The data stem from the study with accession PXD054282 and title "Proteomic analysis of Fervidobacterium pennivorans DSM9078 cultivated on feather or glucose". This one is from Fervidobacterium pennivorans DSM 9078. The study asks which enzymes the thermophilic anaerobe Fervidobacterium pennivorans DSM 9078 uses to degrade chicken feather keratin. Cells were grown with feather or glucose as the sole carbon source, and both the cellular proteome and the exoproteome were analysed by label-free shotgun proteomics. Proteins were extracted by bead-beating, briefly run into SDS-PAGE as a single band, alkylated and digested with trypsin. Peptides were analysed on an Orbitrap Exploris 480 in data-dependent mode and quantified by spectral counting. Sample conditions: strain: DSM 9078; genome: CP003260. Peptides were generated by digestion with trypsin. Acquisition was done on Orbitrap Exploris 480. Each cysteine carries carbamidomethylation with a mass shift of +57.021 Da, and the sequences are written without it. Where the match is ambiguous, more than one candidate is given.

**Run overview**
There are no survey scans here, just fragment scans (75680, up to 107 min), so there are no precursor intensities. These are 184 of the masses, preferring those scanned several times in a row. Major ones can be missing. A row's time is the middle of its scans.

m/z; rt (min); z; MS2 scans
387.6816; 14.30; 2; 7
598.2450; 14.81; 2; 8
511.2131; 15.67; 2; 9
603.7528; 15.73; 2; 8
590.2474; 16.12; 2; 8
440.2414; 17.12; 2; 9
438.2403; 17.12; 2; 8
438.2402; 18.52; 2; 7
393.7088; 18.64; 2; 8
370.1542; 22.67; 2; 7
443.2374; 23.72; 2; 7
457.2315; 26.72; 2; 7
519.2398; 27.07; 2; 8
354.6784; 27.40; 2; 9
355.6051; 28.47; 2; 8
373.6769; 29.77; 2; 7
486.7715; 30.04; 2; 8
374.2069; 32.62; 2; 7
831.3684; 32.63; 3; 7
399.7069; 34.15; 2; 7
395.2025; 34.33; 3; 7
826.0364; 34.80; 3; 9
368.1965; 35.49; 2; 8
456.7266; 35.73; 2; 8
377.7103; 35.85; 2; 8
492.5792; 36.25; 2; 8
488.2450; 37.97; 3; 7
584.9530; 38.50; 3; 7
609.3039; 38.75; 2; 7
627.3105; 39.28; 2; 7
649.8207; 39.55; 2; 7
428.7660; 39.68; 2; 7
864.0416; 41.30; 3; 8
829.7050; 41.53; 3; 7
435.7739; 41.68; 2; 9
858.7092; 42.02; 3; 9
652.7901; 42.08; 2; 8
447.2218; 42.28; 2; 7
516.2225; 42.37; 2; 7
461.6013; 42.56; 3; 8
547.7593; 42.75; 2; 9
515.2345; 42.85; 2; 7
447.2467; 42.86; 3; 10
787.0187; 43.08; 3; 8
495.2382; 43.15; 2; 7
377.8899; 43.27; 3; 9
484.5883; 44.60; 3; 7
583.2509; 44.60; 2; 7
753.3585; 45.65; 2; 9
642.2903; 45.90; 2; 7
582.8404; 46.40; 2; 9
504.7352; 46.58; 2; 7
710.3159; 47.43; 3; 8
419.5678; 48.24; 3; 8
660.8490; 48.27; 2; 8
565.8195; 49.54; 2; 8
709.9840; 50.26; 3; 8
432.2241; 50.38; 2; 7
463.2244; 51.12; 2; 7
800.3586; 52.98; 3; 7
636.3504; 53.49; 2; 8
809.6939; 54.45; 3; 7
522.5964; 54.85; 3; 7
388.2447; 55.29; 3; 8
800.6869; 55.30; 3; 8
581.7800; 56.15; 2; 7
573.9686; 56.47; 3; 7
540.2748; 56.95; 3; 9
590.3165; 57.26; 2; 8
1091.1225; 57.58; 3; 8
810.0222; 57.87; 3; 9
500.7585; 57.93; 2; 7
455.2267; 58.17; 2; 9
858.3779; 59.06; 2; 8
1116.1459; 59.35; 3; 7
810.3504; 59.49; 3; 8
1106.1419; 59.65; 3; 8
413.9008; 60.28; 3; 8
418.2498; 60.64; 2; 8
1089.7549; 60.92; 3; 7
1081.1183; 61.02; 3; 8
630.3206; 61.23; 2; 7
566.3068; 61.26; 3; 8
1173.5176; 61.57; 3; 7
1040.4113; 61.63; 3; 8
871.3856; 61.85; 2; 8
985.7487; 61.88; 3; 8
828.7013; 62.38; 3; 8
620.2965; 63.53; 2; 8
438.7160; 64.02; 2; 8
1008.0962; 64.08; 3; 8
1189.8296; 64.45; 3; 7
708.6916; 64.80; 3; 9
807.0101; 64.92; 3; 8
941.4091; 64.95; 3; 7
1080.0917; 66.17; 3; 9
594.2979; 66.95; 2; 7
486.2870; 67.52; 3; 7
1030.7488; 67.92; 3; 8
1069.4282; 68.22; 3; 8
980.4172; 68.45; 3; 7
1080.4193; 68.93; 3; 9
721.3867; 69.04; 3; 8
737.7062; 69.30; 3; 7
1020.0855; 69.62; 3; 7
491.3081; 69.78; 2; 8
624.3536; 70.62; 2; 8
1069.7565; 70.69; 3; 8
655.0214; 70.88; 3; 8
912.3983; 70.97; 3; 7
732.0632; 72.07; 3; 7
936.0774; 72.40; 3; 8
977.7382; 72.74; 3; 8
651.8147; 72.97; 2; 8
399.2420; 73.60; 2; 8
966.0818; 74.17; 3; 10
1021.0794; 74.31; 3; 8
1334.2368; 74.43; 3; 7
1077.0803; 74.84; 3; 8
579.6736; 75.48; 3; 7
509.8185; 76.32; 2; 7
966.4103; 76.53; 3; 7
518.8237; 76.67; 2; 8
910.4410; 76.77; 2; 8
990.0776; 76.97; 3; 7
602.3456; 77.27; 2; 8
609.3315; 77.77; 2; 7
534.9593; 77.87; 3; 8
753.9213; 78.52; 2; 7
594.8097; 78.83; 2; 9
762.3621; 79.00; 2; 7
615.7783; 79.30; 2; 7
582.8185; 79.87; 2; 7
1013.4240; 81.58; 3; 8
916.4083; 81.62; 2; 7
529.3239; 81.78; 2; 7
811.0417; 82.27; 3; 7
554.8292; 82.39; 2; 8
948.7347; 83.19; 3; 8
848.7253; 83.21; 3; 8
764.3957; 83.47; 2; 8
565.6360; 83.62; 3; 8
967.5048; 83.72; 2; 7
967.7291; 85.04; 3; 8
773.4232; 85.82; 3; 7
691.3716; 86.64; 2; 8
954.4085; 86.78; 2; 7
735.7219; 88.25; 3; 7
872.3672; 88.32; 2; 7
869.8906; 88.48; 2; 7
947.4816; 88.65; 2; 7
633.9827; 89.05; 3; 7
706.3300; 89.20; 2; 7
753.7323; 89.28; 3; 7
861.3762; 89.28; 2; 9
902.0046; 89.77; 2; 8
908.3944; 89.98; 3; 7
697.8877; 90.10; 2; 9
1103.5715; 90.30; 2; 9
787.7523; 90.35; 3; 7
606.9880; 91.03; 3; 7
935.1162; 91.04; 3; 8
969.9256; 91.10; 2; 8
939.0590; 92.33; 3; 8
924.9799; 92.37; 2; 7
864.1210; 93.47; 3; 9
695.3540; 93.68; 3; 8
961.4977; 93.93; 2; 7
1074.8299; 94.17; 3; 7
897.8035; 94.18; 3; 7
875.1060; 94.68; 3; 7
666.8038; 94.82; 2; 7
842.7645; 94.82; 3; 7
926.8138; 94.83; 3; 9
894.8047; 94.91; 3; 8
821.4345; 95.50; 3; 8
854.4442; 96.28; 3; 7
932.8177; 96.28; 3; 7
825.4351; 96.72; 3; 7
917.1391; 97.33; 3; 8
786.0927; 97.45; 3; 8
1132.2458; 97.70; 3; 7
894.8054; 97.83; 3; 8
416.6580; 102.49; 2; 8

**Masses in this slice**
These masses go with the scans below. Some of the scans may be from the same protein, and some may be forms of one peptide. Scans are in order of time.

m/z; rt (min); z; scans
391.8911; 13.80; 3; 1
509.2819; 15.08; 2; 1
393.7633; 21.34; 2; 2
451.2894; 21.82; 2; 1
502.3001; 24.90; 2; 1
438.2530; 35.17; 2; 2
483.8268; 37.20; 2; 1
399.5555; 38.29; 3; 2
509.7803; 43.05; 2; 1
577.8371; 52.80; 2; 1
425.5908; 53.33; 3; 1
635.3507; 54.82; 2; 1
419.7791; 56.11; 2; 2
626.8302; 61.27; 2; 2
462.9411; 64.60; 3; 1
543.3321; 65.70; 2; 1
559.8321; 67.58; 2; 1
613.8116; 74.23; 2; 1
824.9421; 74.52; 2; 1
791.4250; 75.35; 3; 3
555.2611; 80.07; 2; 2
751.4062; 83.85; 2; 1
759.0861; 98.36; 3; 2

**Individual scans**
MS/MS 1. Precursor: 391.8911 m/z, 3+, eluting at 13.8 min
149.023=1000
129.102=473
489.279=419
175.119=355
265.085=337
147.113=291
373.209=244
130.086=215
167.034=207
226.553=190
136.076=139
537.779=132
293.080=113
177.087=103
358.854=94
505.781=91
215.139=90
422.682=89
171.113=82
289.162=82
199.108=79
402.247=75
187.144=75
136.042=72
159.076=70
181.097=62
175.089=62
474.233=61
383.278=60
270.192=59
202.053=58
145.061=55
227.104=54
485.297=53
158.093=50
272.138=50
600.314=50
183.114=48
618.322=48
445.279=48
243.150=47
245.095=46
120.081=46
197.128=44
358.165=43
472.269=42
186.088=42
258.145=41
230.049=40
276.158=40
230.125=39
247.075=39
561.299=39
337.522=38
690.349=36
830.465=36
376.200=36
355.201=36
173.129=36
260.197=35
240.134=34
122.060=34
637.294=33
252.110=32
Likeliest peptide: RILTEEERK
Probability correct: 80%
Competing matches: RILTEEREK (prob. 5%)
Two adjacent residues could be the other way round.
Source protein: 2-amino-4-hydroxy-6-hydroxymethyldihydropteridine diphosphokinase (Ferpe_2027, H9UEY1), if the peptide is right
Ion assignments for the first candidate:
  129.102 y1-H2O
  130.086 y1-NH3
  147.113 y1
  270.192 b2
  383.278 b3
  561.299 y4
  690.349 y5

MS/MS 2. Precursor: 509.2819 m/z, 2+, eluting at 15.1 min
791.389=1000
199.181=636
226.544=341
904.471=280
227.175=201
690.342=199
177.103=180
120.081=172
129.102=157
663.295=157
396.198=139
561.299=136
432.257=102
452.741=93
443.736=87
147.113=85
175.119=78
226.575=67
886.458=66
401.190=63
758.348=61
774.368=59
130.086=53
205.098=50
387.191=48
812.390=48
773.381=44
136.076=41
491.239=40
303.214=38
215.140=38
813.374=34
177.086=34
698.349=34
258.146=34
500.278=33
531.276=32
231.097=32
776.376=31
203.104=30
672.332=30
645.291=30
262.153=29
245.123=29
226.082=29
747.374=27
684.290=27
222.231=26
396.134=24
Likeliest peptide: ILTEEERK
Probability correct: 99%
Competing matches: none
Source protein: 2-amino-4-hydroxy-6-hydroxymethyldihydropteridine diphosphokinase (Ferpe_2027, H9UEY1)
Ion assignments:
  129.102 y1-H2O
  130.086 y1-NH3
  147.113 y1
  199.181 a2
  203.104 internal-TE-CO
  215.140 internal-LT
  227.175 b2
  231.097 internal-TE
  303.214 y2
  387.191 y6-H2O++
  396.198 y6++
  432.257 y3
  443.736 y7-H2O++
  452.741 y7++
  500.278 precursor-H2O++
  561.299 y4
  672.332 y5-H2O
  690.342 y5
  773.381 y6-H2O
  774.368 y6-NH3
  791.389 y6
  886.458 y7-H2O
  904.471 y7

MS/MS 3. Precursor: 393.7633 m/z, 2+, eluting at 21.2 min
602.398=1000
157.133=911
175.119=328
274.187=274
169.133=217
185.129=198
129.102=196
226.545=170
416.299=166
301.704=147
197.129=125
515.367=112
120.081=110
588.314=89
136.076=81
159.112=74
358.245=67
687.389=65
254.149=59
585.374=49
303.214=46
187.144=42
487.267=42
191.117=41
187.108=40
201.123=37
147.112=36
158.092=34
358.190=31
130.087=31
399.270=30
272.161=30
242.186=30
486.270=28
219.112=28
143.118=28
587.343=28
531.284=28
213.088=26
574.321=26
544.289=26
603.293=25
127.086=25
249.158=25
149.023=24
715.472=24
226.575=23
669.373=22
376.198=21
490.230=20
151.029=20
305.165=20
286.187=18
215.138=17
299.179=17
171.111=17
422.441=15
Likeliest peptide: AISVLKR
Probability correct: 99%
Competing matches: none
Source protein: Small-conductance mechanosensitive channel (Ferpe_1522, H9UDJ7)
Ion assignments:
  157.133 a2
  158.092 y1-NH3
  159.112 internal-SV-CO
  175.119 y1
  185.129 b2
  187.108 internal-SV
  201.123 internal-IS
  242.186 internal-LK
  254.149 b3-H2O
  272.161 b3
  286.187 y2-NH3
  301.704 y5++
  303.214 y2
  358.245 y6++
  399.270 y3-NH3
  416.299 y3
  515.367 y4
  585.374 y5-NH3
  602.398 y5

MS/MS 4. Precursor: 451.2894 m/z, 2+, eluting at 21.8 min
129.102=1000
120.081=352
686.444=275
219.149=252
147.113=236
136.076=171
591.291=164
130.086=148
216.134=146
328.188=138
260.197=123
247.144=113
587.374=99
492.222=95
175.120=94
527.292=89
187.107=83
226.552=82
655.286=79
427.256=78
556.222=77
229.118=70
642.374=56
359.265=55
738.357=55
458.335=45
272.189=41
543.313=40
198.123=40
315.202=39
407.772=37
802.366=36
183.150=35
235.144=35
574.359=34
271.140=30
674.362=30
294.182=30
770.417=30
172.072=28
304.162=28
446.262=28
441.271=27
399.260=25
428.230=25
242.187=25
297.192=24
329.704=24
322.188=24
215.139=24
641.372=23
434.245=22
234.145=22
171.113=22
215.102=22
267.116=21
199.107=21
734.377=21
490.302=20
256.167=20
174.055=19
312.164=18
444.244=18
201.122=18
Likeliest peptide: SKVEVVIK
Probability correct: 99%
Competing matches: none
Source protein: SPOR domain-containing protein (Ferpe_1935, H9UEP1)
Ion assignments:
  129.102 y1-H2O
  130.086 y1-NH3
  147.113 y1
  198.123 b2-H2O
  199.107 b2-NH3
  216.134 b2
  242.187 y2-H2O
  260.197 y2
  297.192 b3-H2O
  315.202 b3
  328.188 internal-VEV
  359.265 y3
  399.260 y7-NH3++
  407.772 y7++
  427.256 internal-VEVV
  441.271 internal-EVVI
  444.244 b4
  458.335 y4
  543.313 b5
  587.374 y5
  686.444 y6

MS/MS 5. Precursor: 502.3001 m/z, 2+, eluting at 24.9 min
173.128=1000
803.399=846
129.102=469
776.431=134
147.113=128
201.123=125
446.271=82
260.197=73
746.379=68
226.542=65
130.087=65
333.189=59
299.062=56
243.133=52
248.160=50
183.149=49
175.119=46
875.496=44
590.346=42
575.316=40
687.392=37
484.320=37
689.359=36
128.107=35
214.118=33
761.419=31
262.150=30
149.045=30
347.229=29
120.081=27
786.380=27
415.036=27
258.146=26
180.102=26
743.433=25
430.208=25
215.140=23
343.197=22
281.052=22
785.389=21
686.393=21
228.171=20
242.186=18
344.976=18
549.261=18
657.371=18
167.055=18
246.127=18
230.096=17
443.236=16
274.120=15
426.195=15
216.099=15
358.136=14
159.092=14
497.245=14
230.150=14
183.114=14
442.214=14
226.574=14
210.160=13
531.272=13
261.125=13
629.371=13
Likeliest peptide: KVWSGVVTK
Probability correct: 90%
Competing matches: none
Source protein: Small-conductance mechanosensitive channel (Ferpe_1522, H9UDJ7)
Ion assignments:
  129.102 y1-H2O
  130.087 y1-NH3
  147.113 y1
  159.092 imm. W
  210.160 b2-H2O
  215.140 y4-NH3++
  228.171 b2
  230.150 y2-H2O
  248.160 y2
  347.229 y3
  590.346 y6
  657.371 b6
  776.431 y7
  875.496 y8

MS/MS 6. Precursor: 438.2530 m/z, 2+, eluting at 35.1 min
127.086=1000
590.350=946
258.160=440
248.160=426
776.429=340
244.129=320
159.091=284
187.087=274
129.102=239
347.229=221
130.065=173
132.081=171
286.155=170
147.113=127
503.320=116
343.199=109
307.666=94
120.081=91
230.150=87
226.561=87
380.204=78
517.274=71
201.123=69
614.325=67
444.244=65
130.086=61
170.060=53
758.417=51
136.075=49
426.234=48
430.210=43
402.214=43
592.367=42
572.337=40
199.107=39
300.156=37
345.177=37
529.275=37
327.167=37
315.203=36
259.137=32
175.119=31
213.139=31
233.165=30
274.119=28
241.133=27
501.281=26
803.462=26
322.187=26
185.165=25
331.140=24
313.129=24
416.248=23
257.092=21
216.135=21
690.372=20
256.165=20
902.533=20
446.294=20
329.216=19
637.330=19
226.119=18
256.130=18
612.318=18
Against scan 5, the neutral mass is about 128.09 Da lighter. Recurring here: that scan's y1, y2, y3, y6 and y7. Shifted by that mass: scan 5's b6 to 529.275 (b5 here).
Likeliest peptide: VWSGVVTK
Probability correct: 99%
Competing matches: none
Source protein: Small-conductance mechanosensitive channel (Ferpe_1522, H9UDJ7)
Ion assignments:
  129.102 y1-H2O
  130.086 y1-NH3
  147.113 y1
  159.091 imm. W
  201.123 internal-VT
  226.119 internal-SGV-H2O
  230.150 y2-H2O
  244.129 internal-SGV
  248.160 y2
  256.165 internal-GVV
  258.160 a2
  274.119 internal-WS
  286.155 b2
  313.129 internal-WSG-H2O
  329.216 y3-H2O
  331.140 internal-WSG
  343.199 internal-SGVV
  347.229 y3
  380.204 y7-NH3++
  402.214 a4
  430.210 b4
  446.294 y4
  501.281 a5
  503.320 y5
  529.275 b5
  572.337 y6-H2O
  590.350 y6
  758.417 y7-H2O
  776.429 y7

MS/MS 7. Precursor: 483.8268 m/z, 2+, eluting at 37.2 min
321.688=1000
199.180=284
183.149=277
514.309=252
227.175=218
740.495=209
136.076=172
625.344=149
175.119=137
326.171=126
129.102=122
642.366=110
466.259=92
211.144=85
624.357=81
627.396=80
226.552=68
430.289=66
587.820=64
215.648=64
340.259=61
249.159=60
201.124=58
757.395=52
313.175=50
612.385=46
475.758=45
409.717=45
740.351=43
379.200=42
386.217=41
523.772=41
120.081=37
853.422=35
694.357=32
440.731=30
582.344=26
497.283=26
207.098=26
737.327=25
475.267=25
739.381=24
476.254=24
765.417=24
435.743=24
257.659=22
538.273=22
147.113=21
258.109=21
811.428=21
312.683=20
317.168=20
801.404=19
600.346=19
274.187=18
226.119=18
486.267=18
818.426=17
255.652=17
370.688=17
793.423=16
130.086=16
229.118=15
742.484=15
Likeliest peptide: LILIPNRK
Probability correct: 90%
Competing matches: none
Source protein: Small-conductance mechanosensitive channel (Ferpe_1522, H9UDJ7)
Ion assignments:
  129.102 y1-H2O
  130.086 y1-NH3
  147.113 y1
  199.180 a2
  227.175 b2
  257.659 y4++
  340.259 b3
  497.283 y4-NH3
  514.309 y4
  627.396 y5

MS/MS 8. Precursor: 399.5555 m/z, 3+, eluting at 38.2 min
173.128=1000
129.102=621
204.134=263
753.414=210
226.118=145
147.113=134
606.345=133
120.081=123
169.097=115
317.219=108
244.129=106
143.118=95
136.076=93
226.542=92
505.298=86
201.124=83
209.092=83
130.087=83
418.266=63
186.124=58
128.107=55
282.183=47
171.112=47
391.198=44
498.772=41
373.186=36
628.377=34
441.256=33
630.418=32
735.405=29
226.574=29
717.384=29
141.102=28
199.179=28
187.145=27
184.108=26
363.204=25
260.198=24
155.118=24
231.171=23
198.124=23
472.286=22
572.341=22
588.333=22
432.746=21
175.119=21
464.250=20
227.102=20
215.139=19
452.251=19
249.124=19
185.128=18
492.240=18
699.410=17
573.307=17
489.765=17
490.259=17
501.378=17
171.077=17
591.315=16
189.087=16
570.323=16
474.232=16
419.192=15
Likeliest peptide: SIDKFTSTLGK
Probability correct: 99%
Competing matches: none
Source protein: Small-conductance mechanosensitive channel (Ferpe_1522, H9UDJ7)
Ion assignments:
  120.081 imm. F
  129.102 y1-H2O
  130.087 y1-NH3
  143.118 internal-LG-CO
  147.113 y1
  171.077 internal-TS-H2O
  171.112 internal-LG
  173.128 a2
  186.124 y2-H2O
  187.145 internal-TL-CO
  189.087 internal-TS
  201.124 b2
  204.134 y2
  215.139 internal-TL
  244.129 internal-DK
  249.124 internal-FT
  317.219 y3
  391.198 internal-DKF
  418.266 y4
  432.746 y8-NH3++
  441.256 y8++
  464.250 internal-KFTS
  489.765 y9-H2O++
  490.259 y9-NH3++
  498.772 y9++
  505.298 y5
  573.307 b5-H2O
  588.333 y6-H2O
  591.315 b5
  606.345 y6
  735.405 y7-H2O
  753.414 y7

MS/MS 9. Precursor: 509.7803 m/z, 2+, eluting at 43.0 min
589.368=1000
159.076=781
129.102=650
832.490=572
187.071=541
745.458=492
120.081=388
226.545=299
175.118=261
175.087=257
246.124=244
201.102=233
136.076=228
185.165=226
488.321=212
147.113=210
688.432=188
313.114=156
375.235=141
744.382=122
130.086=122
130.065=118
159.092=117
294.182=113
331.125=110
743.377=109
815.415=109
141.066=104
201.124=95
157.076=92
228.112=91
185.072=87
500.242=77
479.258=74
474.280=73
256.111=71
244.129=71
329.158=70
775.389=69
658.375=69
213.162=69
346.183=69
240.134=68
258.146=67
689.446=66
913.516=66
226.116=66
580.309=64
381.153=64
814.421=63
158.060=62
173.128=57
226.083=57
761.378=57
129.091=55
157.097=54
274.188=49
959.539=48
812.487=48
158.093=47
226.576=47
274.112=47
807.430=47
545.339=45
Likeliest peptide: DASGVTLTVR
Probability correct: 99%
Competing matches: none
Source protein: Small-conductance mechanosensitive channel (Ferpe_1522, H9UDJ7)
Ion assignments:
  129.102 internal-GV-CO
  157.097 internal-GV
  158.093 y1-NH3
  159.076 a2
  173.128 internal-VT-CO
  175.118 y1
  187.071 b2
  201.124 internal-VT
  240.134 internal-GVT-H2O
  244.129 internal-SGV
  258.146 internal-GVT
  274.188 y2
  313.114 b4-H2O
  331.125 b4
  375.235 y3
  488.321 y4
  589.368 y5
  688.432 y6
  745.458 y7
  832.490 y8

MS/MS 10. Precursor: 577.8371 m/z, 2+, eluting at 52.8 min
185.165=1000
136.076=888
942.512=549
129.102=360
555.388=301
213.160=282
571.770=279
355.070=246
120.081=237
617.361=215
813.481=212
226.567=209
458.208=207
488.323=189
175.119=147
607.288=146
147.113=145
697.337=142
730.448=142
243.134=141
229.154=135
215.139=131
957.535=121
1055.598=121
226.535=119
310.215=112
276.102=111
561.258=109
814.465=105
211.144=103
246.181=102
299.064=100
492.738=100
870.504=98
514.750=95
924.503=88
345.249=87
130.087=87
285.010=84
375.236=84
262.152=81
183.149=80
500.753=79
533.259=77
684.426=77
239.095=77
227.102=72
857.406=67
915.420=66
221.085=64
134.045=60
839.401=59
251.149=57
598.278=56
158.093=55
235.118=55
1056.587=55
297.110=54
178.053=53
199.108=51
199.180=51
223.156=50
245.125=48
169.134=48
Likeliest peptide: VLEEEPLVVK
Probability correct: 99%
Competing matches: none
Source protein: Small-conductance mechanosensitive channel (Ferpe_1522, H9UDJ7)
Ion assignments:
  129.102 y1-H2O
  130.087 y1-NH3
  147.113 y1
  185.165 a2
  213.160 b2
  229.154 y2-NH3
  246.181 y2
  310.215 internal-PLV
  345.249 y3
  555.388 y5
  684.426 y6
  697.337 b6
  813.481 y7
  924.503 y8-H2O
  942.512 y8
  1055.598 y9

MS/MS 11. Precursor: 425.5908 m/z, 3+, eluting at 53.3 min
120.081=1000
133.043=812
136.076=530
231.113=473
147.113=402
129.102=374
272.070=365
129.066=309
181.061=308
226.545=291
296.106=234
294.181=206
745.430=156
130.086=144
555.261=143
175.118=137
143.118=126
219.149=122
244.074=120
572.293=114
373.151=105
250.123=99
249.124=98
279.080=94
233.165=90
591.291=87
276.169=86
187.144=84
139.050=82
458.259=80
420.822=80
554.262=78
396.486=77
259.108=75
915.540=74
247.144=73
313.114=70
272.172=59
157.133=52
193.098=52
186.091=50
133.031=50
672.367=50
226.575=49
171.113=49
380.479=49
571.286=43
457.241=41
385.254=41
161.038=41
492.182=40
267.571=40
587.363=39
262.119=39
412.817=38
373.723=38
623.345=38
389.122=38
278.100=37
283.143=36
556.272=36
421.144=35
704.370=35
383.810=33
Likeliest peptide: VFIGIGTNLGKR
Probability correct: 98%
Competing matches: none
Source protein: 2-amino-4-hydroxy-6-hydroxymethyldihydropteridine diphosphokinase (Ferpe_2027, H9UEY1)
Ion assignments:
  120.081 imm. F
  175.118 y1
  219.149 a2
  247.144 b2
  294.181 y5++
  587.363 b6
  745.430 y7
  915.540 b9

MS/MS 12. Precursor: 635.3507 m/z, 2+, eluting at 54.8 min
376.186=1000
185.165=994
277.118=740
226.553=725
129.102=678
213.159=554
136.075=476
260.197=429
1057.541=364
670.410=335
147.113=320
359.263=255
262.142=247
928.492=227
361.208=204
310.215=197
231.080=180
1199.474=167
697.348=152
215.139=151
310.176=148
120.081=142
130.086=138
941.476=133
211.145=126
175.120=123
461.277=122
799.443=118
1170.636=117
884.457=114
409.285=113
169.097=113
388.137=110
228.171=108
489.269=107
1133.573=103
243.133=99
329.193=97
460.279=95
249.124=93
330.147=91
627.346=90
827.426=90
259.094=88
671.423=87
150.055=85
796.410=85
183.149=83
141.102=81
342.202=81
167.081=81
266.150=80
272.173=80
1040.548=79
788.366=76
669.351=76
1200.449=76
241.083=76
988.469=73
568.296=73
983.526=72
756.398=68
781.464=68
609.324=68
Compared with scan 10, the neutral mass is about 115.03 Da heavier. Recurring here: that scan's b2 and b6. Shifted by that mass: that scan's y1 to 262.142 (y2 here), y2 to 361.208 (y3 here), y3 to 460.279 (y4 here), y5 to 670.410 (y6 here), y6 to 799.443 (y7 here).
Likeliest peptide: VLEEEPLVVKD
Probability correct: 99%
Competing matches: none
Source protein: Small-conductance mechanosensitive channel (Ferpe_1522, H9UDJ7)
Ion assignments:
  185.165 a2
  213.159 b2
  262.142 y2
  310.215 internal-PLV
  342.202 b3
  361.208 y3
  388.137 internal-EEE
  460.279 y4
  670.410 y6
  697.348 b6
  799.443 y7
  928.492 y8
  1057.541 y9
  1170.636 y10

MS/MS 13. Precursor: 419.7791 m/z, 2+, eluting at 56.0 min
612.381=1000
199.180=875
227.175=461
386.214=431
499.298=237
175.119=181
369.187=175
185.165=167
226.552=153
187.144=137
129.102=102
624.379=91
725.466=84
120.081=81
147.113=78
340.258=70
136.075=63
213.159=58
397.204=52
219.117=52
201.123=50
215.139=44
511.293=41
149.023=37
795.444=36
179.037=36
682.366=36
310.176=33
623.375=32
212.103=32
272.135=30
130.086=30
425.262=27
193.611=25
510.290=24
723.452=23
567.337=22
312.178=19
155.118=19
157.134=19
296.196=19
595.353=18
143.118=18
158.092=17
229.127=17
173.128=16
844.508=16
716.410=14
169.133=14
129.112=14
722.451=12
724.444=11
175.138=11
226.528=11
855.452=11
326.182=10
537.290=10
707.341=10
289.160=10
Compared with scan 7, the neutral mass is about 128.10 Da lighter. Recurring here: that scan's b2 and b3. Moved by the same mass: scan 7's y4 to 386.214 (y3 here), y5 to 499.298 (y4 here).
Likeliest peptide: LILIPNR
Probability correct: 99%
Competing matches: none
Source protein: Small-conductance mechanosensitive channel (Ferpe_1522, H9UDJ7)
Ion assignments:
  129.112 imm. R
  158.092 y1-NH3
  175.119 y1
  199.180 a2
  212.103 internal-PN
  227.175 b2
  272.135 y2-NH3
  289.160 y2
  340.258 b3
  369.187 y3-NH3
  386.214 y3
  499.298 y4
  595.353 y5-NH3
  612.381 y5
  725.466 y6

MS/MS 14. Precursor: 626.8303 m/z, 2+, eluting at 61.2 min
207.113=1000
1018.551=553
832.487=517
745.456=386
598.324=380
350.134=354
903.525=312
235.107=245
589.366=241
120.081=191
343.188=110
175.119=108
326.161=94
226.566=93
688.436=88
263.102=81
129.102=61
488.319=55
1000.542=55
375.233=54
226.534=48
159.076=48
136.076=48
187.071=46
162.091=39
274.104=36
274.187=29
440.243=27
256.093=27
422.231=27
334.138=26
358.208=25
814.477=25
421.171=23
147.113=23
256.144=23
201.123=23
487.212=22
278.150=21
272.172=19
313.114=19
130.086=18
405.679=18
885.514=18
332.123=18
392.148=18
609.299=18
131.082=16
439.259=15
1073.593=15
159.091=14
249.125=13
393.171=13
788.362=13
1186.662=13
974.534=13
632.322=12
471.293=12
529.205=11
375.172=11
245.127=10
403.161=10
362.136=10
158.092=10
Against scan 9, the neutral mass is about 234.10 Da heavier. The peaks in common include that scan's y1, y2, y3, y4, y5, y6, y7 and y8. Shifted by that mass: that scan's b2 to 421.171 (b4 here).
Likeliest peptide: SFDASGVTLTVR
Probability correct: 99%
Competing matches: none
Source protein: Small-conductance mechanosensitive channel (Ferpe_1522, H9UDJ7)
Ion assignments:
  120.081 imm. F
  131.082 internal-AS-CO
  158.092 y1-NH3
  159.076 internal-AS
  175.119 y1
  187.071 internal-DA
  201.123 internal-VT
  207.113 a2
  235.107 b2
  256.093 internal-DAS-H2O
  263.102 internal-FD
  274.104 internal-DAS
  274.187 y2
  332.123 b3-H2O
  334.138 internal-FDA
  350.134 b3
  358.208 y3-NH3
  375.233 y3
  403.161 b4-H2O
  421.171 b4
  471.293 y4-NH3
  488.319 y4
  589.366 y5
  688.436 y6
  745.456 y7
  814.477 y8-H2O
  832.487 y8
  885.514 y9-H2O
  903.525 y9
  1000.542 y10-H2O
  1018.551 y10

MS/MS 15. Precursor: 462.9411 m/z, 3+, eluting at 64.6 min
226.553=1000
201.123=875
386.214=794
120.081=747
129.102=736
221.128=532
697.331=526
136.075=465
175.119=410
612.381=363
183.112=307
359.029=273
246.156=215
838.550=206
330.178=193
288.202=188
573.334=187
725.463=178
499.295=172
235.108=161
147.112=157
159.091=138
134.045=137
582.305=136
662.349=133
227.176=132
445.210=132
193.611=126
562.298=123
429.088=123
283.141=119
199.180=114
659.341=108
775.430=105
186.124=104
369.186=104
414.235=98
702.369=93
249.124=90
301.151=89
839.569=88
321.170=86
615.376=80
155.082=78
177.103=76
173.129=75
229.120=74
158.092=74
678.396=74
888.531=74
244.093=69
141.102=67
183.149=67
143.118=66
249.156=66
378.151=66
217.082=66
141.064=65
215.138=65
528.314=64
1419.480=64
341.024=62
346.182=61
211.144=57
Against scan 13, this peptide measures about 548.26 Da heavier. Recurring here: scan 13's y1, y3, y4, y5 and y6. Shifted by that mass: that scan's b2 to 775.430 (b7 here), b3 to 888.531 (b8 here).
Likeliest peptide: TFDGKLILIPNR
Probability correct: 99%
Competing matches: none
Source protein: Small-conductance mechanosensitive channel (Ferpe_1522, H9UDJ7)
Ion assignments:
  120.081 imm. F
  158.092 y1-NH3
  175.119 y1
  193.611 y3++
  221.128 a2
  249.124 b2
  301.151 internal-DGK
  369.186 y3-NH3
  386.214 y3
  414.235 internal-DGKL
  499.295 y4
  612.381 y5
  662.349 b6
  725.463 y6
  775.430 b7
  838.550 y7
  888.531 b8

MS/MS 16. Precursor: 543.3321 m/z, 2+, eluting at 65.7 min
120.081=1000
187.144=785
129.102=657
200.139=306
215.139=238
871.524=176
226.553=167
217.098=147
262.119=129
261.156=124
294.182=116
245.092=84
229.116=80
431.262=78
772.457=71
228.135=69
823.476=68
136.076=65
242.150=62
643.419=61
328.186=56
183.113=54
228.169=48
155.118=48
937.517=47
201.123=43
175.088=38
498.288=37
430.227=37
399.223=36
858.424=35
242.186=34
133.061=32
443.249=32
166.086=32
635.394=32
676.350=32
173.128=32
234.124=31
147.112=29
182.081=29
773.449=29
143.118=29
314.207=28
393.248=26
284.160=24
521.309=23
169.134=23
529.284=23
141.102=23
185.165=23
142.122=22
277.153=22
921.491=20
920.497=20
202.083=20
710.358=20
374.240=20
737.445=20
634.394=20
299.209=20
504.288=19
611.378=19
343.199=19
Likeliest peptide: TIVEVIGLKN
Probability correct: 99%
Competing matches: none
Source protein: Small-conductance mechanosensitive channel (Ferpe_1522, H9UDJ7)
Ion assignments:
  133.061 y1
  187.144 a2
  215.139 b2
  261.156 y2
  299.209 internal-GLK
  314.207 b3
  328.186 internal-VEV
  374.240 y3
  399.223 internal-EVIG
  431.262 y4
  443.249 b4
  643.419 y6
  772.457 y7
  871.524 y8

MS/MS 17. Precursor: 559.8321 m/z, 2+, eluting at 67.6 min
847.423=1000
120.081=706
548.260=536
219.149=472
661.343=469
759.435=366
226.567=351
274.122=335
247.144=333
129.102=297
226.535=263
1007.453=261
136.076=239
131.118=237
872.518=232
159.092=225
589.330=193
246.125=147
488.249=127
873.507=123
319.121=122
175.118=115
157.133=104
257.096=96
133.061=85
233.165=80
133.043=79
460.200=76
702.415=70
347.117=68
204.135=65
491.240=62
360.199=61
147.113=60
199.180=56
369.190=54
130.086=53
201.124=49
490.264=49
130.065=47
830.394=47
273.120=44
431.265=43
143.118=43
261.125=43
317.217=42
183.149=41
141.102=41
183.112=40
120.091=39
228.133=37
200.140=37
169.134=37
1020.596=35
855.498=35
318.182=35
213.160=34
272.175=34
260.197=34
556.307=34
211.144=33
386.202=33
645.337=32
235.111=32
Likeliest peptide: VFIGIGTNLGK
Probability correct: 99%
Competing matches: none
Source protein: 2-amino-4-hydroxy-6-hydroxymethyldihydropteridine diphosphokinase (Ferpe_2027, H9UEY1)
Ion assignments:
  120.081 imm. F
  129.102 y1-H2O
  130.086 y1-NH3
  147.113 y1
  204.135 y2
  219.149 a2
  228.133 internal-GIG
  247.144 b2
  273.120 internal-GTN
  317.217 y3
  318.182 internal-FIG
  386.202 internal-IGTN
  431.265 y4
  589.330 y6
  702.415 y7
  759.435 y8
  855.498 y9-NH3
  872.518 y9
Likely also present: ICWLGMGQR/2 at m/z 560.77, with y1 175.118, b2 274.122, y3 360.199, b3 460.200, y4 491.240, y5 548.260, y6 661.343, y7 847.423, y8 1007.453

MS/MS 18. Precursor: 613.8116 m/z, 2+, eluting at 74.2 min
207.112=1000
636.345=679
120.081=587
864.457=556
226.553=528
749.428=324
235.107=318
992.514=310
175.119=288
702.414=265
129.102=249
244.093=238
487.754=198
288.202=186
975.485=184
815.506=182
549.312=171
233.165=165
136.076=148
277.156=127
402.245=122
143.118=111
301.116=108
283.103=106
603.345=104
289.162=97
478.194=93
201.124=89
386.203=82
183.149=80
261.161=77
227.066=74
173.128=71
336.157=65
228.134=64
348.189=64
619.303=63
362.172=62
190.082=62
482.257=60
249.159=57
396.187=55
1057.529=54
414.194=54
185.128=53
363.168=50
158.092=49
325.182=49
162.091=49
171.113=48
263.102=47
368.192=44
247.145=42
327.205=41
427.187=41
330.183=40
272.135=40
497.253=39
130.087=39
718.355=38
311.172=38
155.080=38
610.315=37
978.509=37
Likeliest peptide: SFQDISFLNR
Probability correct: 99%
Competing matches: none
Source protein: 2-amino-4-hydroxy-6-hydroxymethyldihydropteridine diphosphokinase (Ferpe_2027, H9UEY1)
Ion assignments:
  120.081 imm. F
  158.092 y1-NH3
  173.128 internal-IS-CO
  175.119 y1
  201.124 internal-IS
  207.112 a2
  228.134 internal-LN
  233.165 internal-FL-CO
  235.107 b2
  244.093 internal-QD
  261.161 internal-FL
  272.135 y2-NH3
  289.162 y2
  330.183 internal-ISF-H2O
  348.189 internal-ISF
  363.168 b3
  402.245 y3
  478.194 b4
  487.754 y8-H2O++
  549.312 y4
  636.345 y5
  749.428 y6
  864.457 y7
  975.485 y8-NH3
  992.514 y8

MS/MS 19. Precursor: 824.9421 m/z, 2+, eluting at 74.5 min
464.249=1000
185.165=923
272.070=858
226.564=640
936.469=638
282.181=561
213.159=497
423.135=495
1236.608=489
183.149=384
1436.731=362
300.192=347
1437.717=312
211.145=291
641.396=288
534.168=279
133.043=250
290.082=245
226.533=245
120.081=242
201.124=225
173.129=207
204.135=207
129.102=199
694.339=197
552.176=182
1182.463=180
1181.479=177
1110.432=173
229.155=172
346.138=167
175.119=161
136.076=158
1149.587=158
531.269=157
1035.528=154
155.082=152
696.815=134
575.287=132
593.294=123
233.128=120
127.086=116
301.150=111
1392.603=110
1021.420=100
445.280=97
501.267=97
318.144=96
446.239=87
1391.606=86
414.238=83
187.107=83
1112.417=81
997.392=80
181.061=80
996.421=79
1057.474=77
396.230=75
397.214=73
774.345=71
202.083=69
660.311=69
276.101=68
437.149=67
Likeliest peptide: IVSISNVIETEPYGK
Probability correct: 99%
Competing matches: none
Source protein: 2-amino-4-hydroxy-6-hydroxymethyldihydropteridine diphosphokinase (Ferpe_2027, H9UEY1)
Ion assignments:
  129.102 y1-H2O
  136.076 imm. Y
  173.129 internal-SI-CO
  185.165 a2
  187.107 y2-NH3
  201.124 internal-SI
  202.083 internal-SN
  204.135 y2
  213.159 b2
  282.181 b3-H2O
  300.192 b3
  301.150 internal-SNV
  318.144 internal-PYG
  446.239 y4-H2O
  464.249 y4
  575.287 y10++
  593.294 y5
  694.339 y6
  936.469 y8
  1035.528 y9
  1149.587 y10
  1236.608 y11
  1436.731 y13

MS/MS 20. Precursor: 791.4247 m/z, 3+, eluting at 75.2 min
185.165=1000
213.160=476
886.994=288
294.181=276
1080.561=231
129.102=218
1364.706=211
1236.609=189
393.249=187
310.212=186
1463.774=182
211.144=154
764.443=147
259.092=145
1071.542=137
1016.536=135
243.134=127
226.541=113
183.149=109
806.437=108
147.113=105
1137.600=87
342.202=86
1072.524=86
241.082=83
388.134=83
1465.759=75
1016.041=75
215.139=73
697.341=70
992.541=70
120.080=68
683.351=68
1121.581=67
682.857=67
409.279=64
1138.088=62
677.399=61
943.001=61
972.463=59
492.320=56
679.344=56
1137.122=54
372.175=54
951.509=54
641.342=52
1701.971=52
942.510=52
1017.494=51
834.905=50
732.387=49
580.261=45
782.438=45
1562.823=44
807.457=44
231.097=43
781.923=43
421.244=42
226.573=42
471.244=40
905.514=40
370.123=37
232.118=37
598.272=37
Against scan 12, this peptide measures about 1102.57 Da heavier. Recurring here: scan 12's b2, b3 and b6. Moved by the same mass: scan 12's y2 to 1364.706 (y12 here), y3 to 1463.774 (y13 here).
Likeliest peptide: VLEEEPLVVKDESVENAVVFK
Probability correct: 99%
Competing matches: none
Source protein: Small-conductance mechanosensitive channel (Ferpe_1522, H9UDJ7)
Ion assignments:
  120.080 imm. F
  129.102 y1-H2O
  147.113 y1
  183.149 internal-PL-CO
  185.165 a2
  211.144 internal-PL
  213.160 b2
  215.139 internal-LE-CO
  231.097 internal-EE-CO
  241.082 internal-EE-H2O
  243.134 internal-LE
  259.092 internal-EE
  294.181 y2
  310.212 internal-PLV
  342.202 b3
  370.123 internal-EEE-H2O
  372.175 internal-LEE
  388.134 internal-EEE
  393.249 y3
  409.279 internal-PLVV
  471.244 b4
  492.320 y4
  677.399 y6
  682.857 y12++
  697.341 b6
  732.387 y13++
  781.923 y14++
  806.437 y7
  886.994 y16++
  905.514 y8
  942.510 y17-H2O++
  943.001 y17-NH3++
  951.509 y17++
  992.541 y9
  1016.041 y18++
  1016.536 y18++ isotope
  1071.542 y19-H2O++
  1080.561 y19++
  1121.581 y10
  1236.609 y11
  1364.706 y12
  1463.774 y13

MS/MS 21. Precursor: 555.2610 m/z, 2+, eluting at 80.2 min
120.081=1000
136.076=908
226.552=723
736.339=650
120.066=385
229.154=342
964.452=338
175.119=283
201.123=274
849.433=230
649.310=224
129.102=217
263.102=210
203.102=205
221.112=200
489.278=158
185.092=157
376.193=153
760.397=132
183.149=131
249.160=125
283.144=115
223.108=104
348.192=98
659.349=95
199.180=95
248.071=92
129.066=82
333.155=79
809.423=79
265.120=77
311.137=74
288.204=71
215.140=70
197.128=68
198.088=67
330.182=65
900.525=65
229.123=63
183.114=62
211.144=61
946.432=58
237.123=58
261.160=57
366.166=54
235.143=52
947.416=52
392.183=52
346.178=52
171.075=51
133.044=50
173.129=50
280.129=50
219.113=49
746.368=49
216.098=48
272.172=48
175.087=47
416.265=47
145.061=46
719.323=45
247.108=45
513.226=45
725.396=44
Likeliest peptide: no confident match

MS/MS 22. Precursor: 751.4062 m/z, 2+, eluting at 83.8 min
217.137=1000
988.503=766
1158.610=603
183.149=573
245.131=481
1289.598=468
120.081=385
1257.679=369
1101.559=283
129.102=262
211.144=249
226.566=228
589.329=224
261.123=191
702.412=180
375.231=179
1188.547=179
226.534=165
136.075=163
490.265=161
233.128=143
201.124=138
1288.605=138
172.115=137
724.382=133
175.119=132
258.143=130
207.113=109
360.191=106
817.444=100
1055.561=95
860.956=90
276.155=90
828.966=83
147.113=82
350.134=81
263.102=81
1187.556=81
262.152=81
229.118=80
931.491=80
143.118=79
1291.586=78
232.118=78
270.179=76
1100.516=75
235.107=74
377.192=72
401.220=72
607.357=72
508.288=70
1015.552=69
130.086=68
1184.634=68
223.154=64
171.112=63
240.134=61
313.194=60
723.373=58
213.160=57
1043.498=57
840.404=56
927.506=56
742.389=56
Likeliest peptide: MIVGLGNDIVDISR
Probability correct: 99%
Competing matches: none
Source protein: 2-amino-4-hydroxy-6-hydroxymethyldihydropteridine diphosphokinase (Ferpe_2027, H9UEY1)
Ion assignments:
  143.118 internal-GL-CO
  171.112 internal-GL
  175.119 y1
  201.124 internal-IS
  213.160 internal-IV
  217.137 a2
  229.118 internal-DI
  245.131 b2
  262.152 y2
  270.179 internal-IVG
  375.231 y3
  401.220 b4
  490.265 y4
  589.329 y5
  702.412 y6
  742.389 precursor-H2O++
  817.444 y7
  931.491 y8
  988.503 y9
  1158.610 y11
  1257.679 y12

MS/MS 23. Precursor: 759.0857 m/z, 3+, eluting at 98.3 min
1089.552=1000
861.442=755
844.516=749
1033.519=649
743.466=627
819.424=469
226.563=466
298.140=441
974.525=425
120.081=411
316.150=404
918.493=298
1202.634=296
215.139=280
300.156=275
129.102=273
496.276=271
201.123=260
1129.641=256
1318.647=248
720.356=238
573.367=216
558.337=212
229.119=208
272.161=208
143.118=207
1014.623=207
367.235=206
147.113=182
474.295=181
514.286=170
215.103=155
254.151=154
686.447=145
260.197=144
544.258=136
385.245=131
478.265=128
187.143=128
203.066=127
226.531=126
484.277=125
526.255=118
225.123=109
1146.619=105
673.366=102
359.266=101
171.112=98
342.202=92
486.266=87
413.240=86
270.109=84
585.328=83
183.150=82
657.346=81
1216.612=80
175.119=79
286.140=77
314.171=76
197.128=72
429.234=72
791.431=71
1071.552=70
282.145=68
Likeliest peptide: KVFESEVVDIDGLTGIVDVIK
Probability correct: 99%
Competing matches: none
Source protein: Small-conductance mechanosensitive channel (Ferpe_1522, H9UDJ7)
Ion assignments:
  120.081 imm. F
  129.102 y1-H2O
  147.113 y1
  254.151 internal-GLT-H2O
  260.197 y2
  272.161 internal-GLT
  286.140 internal-IDG
  298.140 internal-SEV-H2O
  314.171 internal-VVD
  316.150 internal-SEV
  359.266 y3
  385.245 internal-LTGI
  474.295 y4
  486.266 b4-H2O
  573.367 y5
  686.447 y6
  720.356 b6
  743.466 y7
  791.431 a7
  819.424 b7
  844.516 y8
  918.493 b8
  1014.623 y10
  1033.519 b9
  1129.641 y11
  1146.619 b10
  1318.647 b12

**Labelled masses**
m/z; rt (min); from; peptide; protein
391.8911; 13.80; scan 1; RILTEEERK (uncertain); 2-amino-4-hydroxy-6-hydroxymethyldihydropteridine diphosphokinase (H9UEY1), if the peptide is right
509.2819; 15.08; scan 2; ILTEEERK; 2-amino-4-hydroxy-6-hydroxymethyldihydropteridine diphosphokinase (H9UEY1)
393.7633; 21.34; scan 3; AISVLKR; Small-conductance mechanosensitive channel (H9UDJ7)
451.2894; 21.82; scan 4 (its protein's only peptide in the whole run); SKVEVVIK; SPOR domain-containing protein (H9UEP1) (rests on one peptide)
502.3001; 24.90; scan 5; KVWSGVVTK; Small-conductance mechanosensitive channel (H9UDJ7)
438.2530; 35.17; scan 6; VWSGVVTK; Small-conductance mechanosensitive channel (H9UDJ7)
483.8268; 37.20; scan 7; LILIPNRK; Small-conductance mechanosensitive channel (H9UDJ7)
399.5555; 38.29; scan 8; SIDKFTSTLGK; Small-conductance mechanosensitive channel (H9UDJ7)
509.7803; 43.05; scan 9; DASGVTLTVR; Small-conductance mechanosensitive channel (H9UDJ7)
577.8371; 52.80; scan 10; VLEEEPLVVK; Small-conductance mechanosensitive channel (H9UDJ7)
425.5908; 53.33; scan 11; VFIGIGTNLGKR; 2-amino-4-hydroxy-6-hydroxymethyldihydropteridine diphosphokinase (H9UEY1)
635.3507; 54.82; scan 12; VLEEEPLVVKD; Small-conductance mechanosensitive channel (H9UDJ7)
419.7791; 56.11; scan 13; LILIPNR; Small-conductance mechanosensitive channel (H9UDJ7)
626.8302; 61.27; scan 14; SFDASGVTLTVR; Small-conductance mechanosensitive channel (H9UDJ7)
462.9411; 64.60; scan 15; TFDGKLILIPNR; Small-conductance mechanosensitive channel (H9UDJ7)
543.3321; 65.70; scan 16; TIVEVIGLKN; Small-conductance mechanosensitive channel (H9UDJ7)
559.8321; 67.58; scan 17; VFIGIGTNLGK; 2-amino-4-hydroxy-6-hydroxymethyldihydropteridine diphosphokinase (H9UEY1)
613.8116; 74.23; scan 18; SFQDISFLNR; 2-amino-4-hydroxy-6-hydroxymethyldihydropteridine diphosphokinase (H9UEY1)
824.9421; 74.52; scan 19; IVSISNVIETEPYGK; 2-amino-4-hydroxy-6-hydroxymethyldihydropteridine diphosphokinase (H9UEY1)
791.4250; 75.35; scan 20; VLEEEPLVVKDESVENAVVFK; Small-conductance mechanosensitive channel (H9UDJ7)
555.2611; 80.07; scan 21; not assigned; -
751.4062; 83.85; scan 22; MIVGLGNDIVDISR; 2-amino-4-hydroxy-6-hydroxymethyldihydropteridine diphosphokinase (H9UEY1)
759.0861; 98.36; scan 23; KVFESEVVDIDGLTGIVDVIK; Small-conductance mechanosensitive channel (H9UDJ7)

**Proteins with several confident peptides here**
- Scans 2, 11, 17, 18, 19 and 22: 6 peptides of 2-amino-4-hydroxy-6-hydroxymethyldihydropteridine diphosphokinase (Ferpe_2027, H9UEY1). These scans cover residues 1-14, 23-30, 63-72, 118-129 and 146-160 of its 278 residues. Scan 1 may belong here too.
- Scans 3, 5, 6, 7, 8, 9, 10, 12, 13, 14, 15, 16, 20 and 23: 14 peptides of Small-conductance mechanosensitive channel (Ferpe_1522, H9UDJ7). These scans cover residues 29-39, 107-127, 135-155, 179-218 and 251-260 of its 260 residues.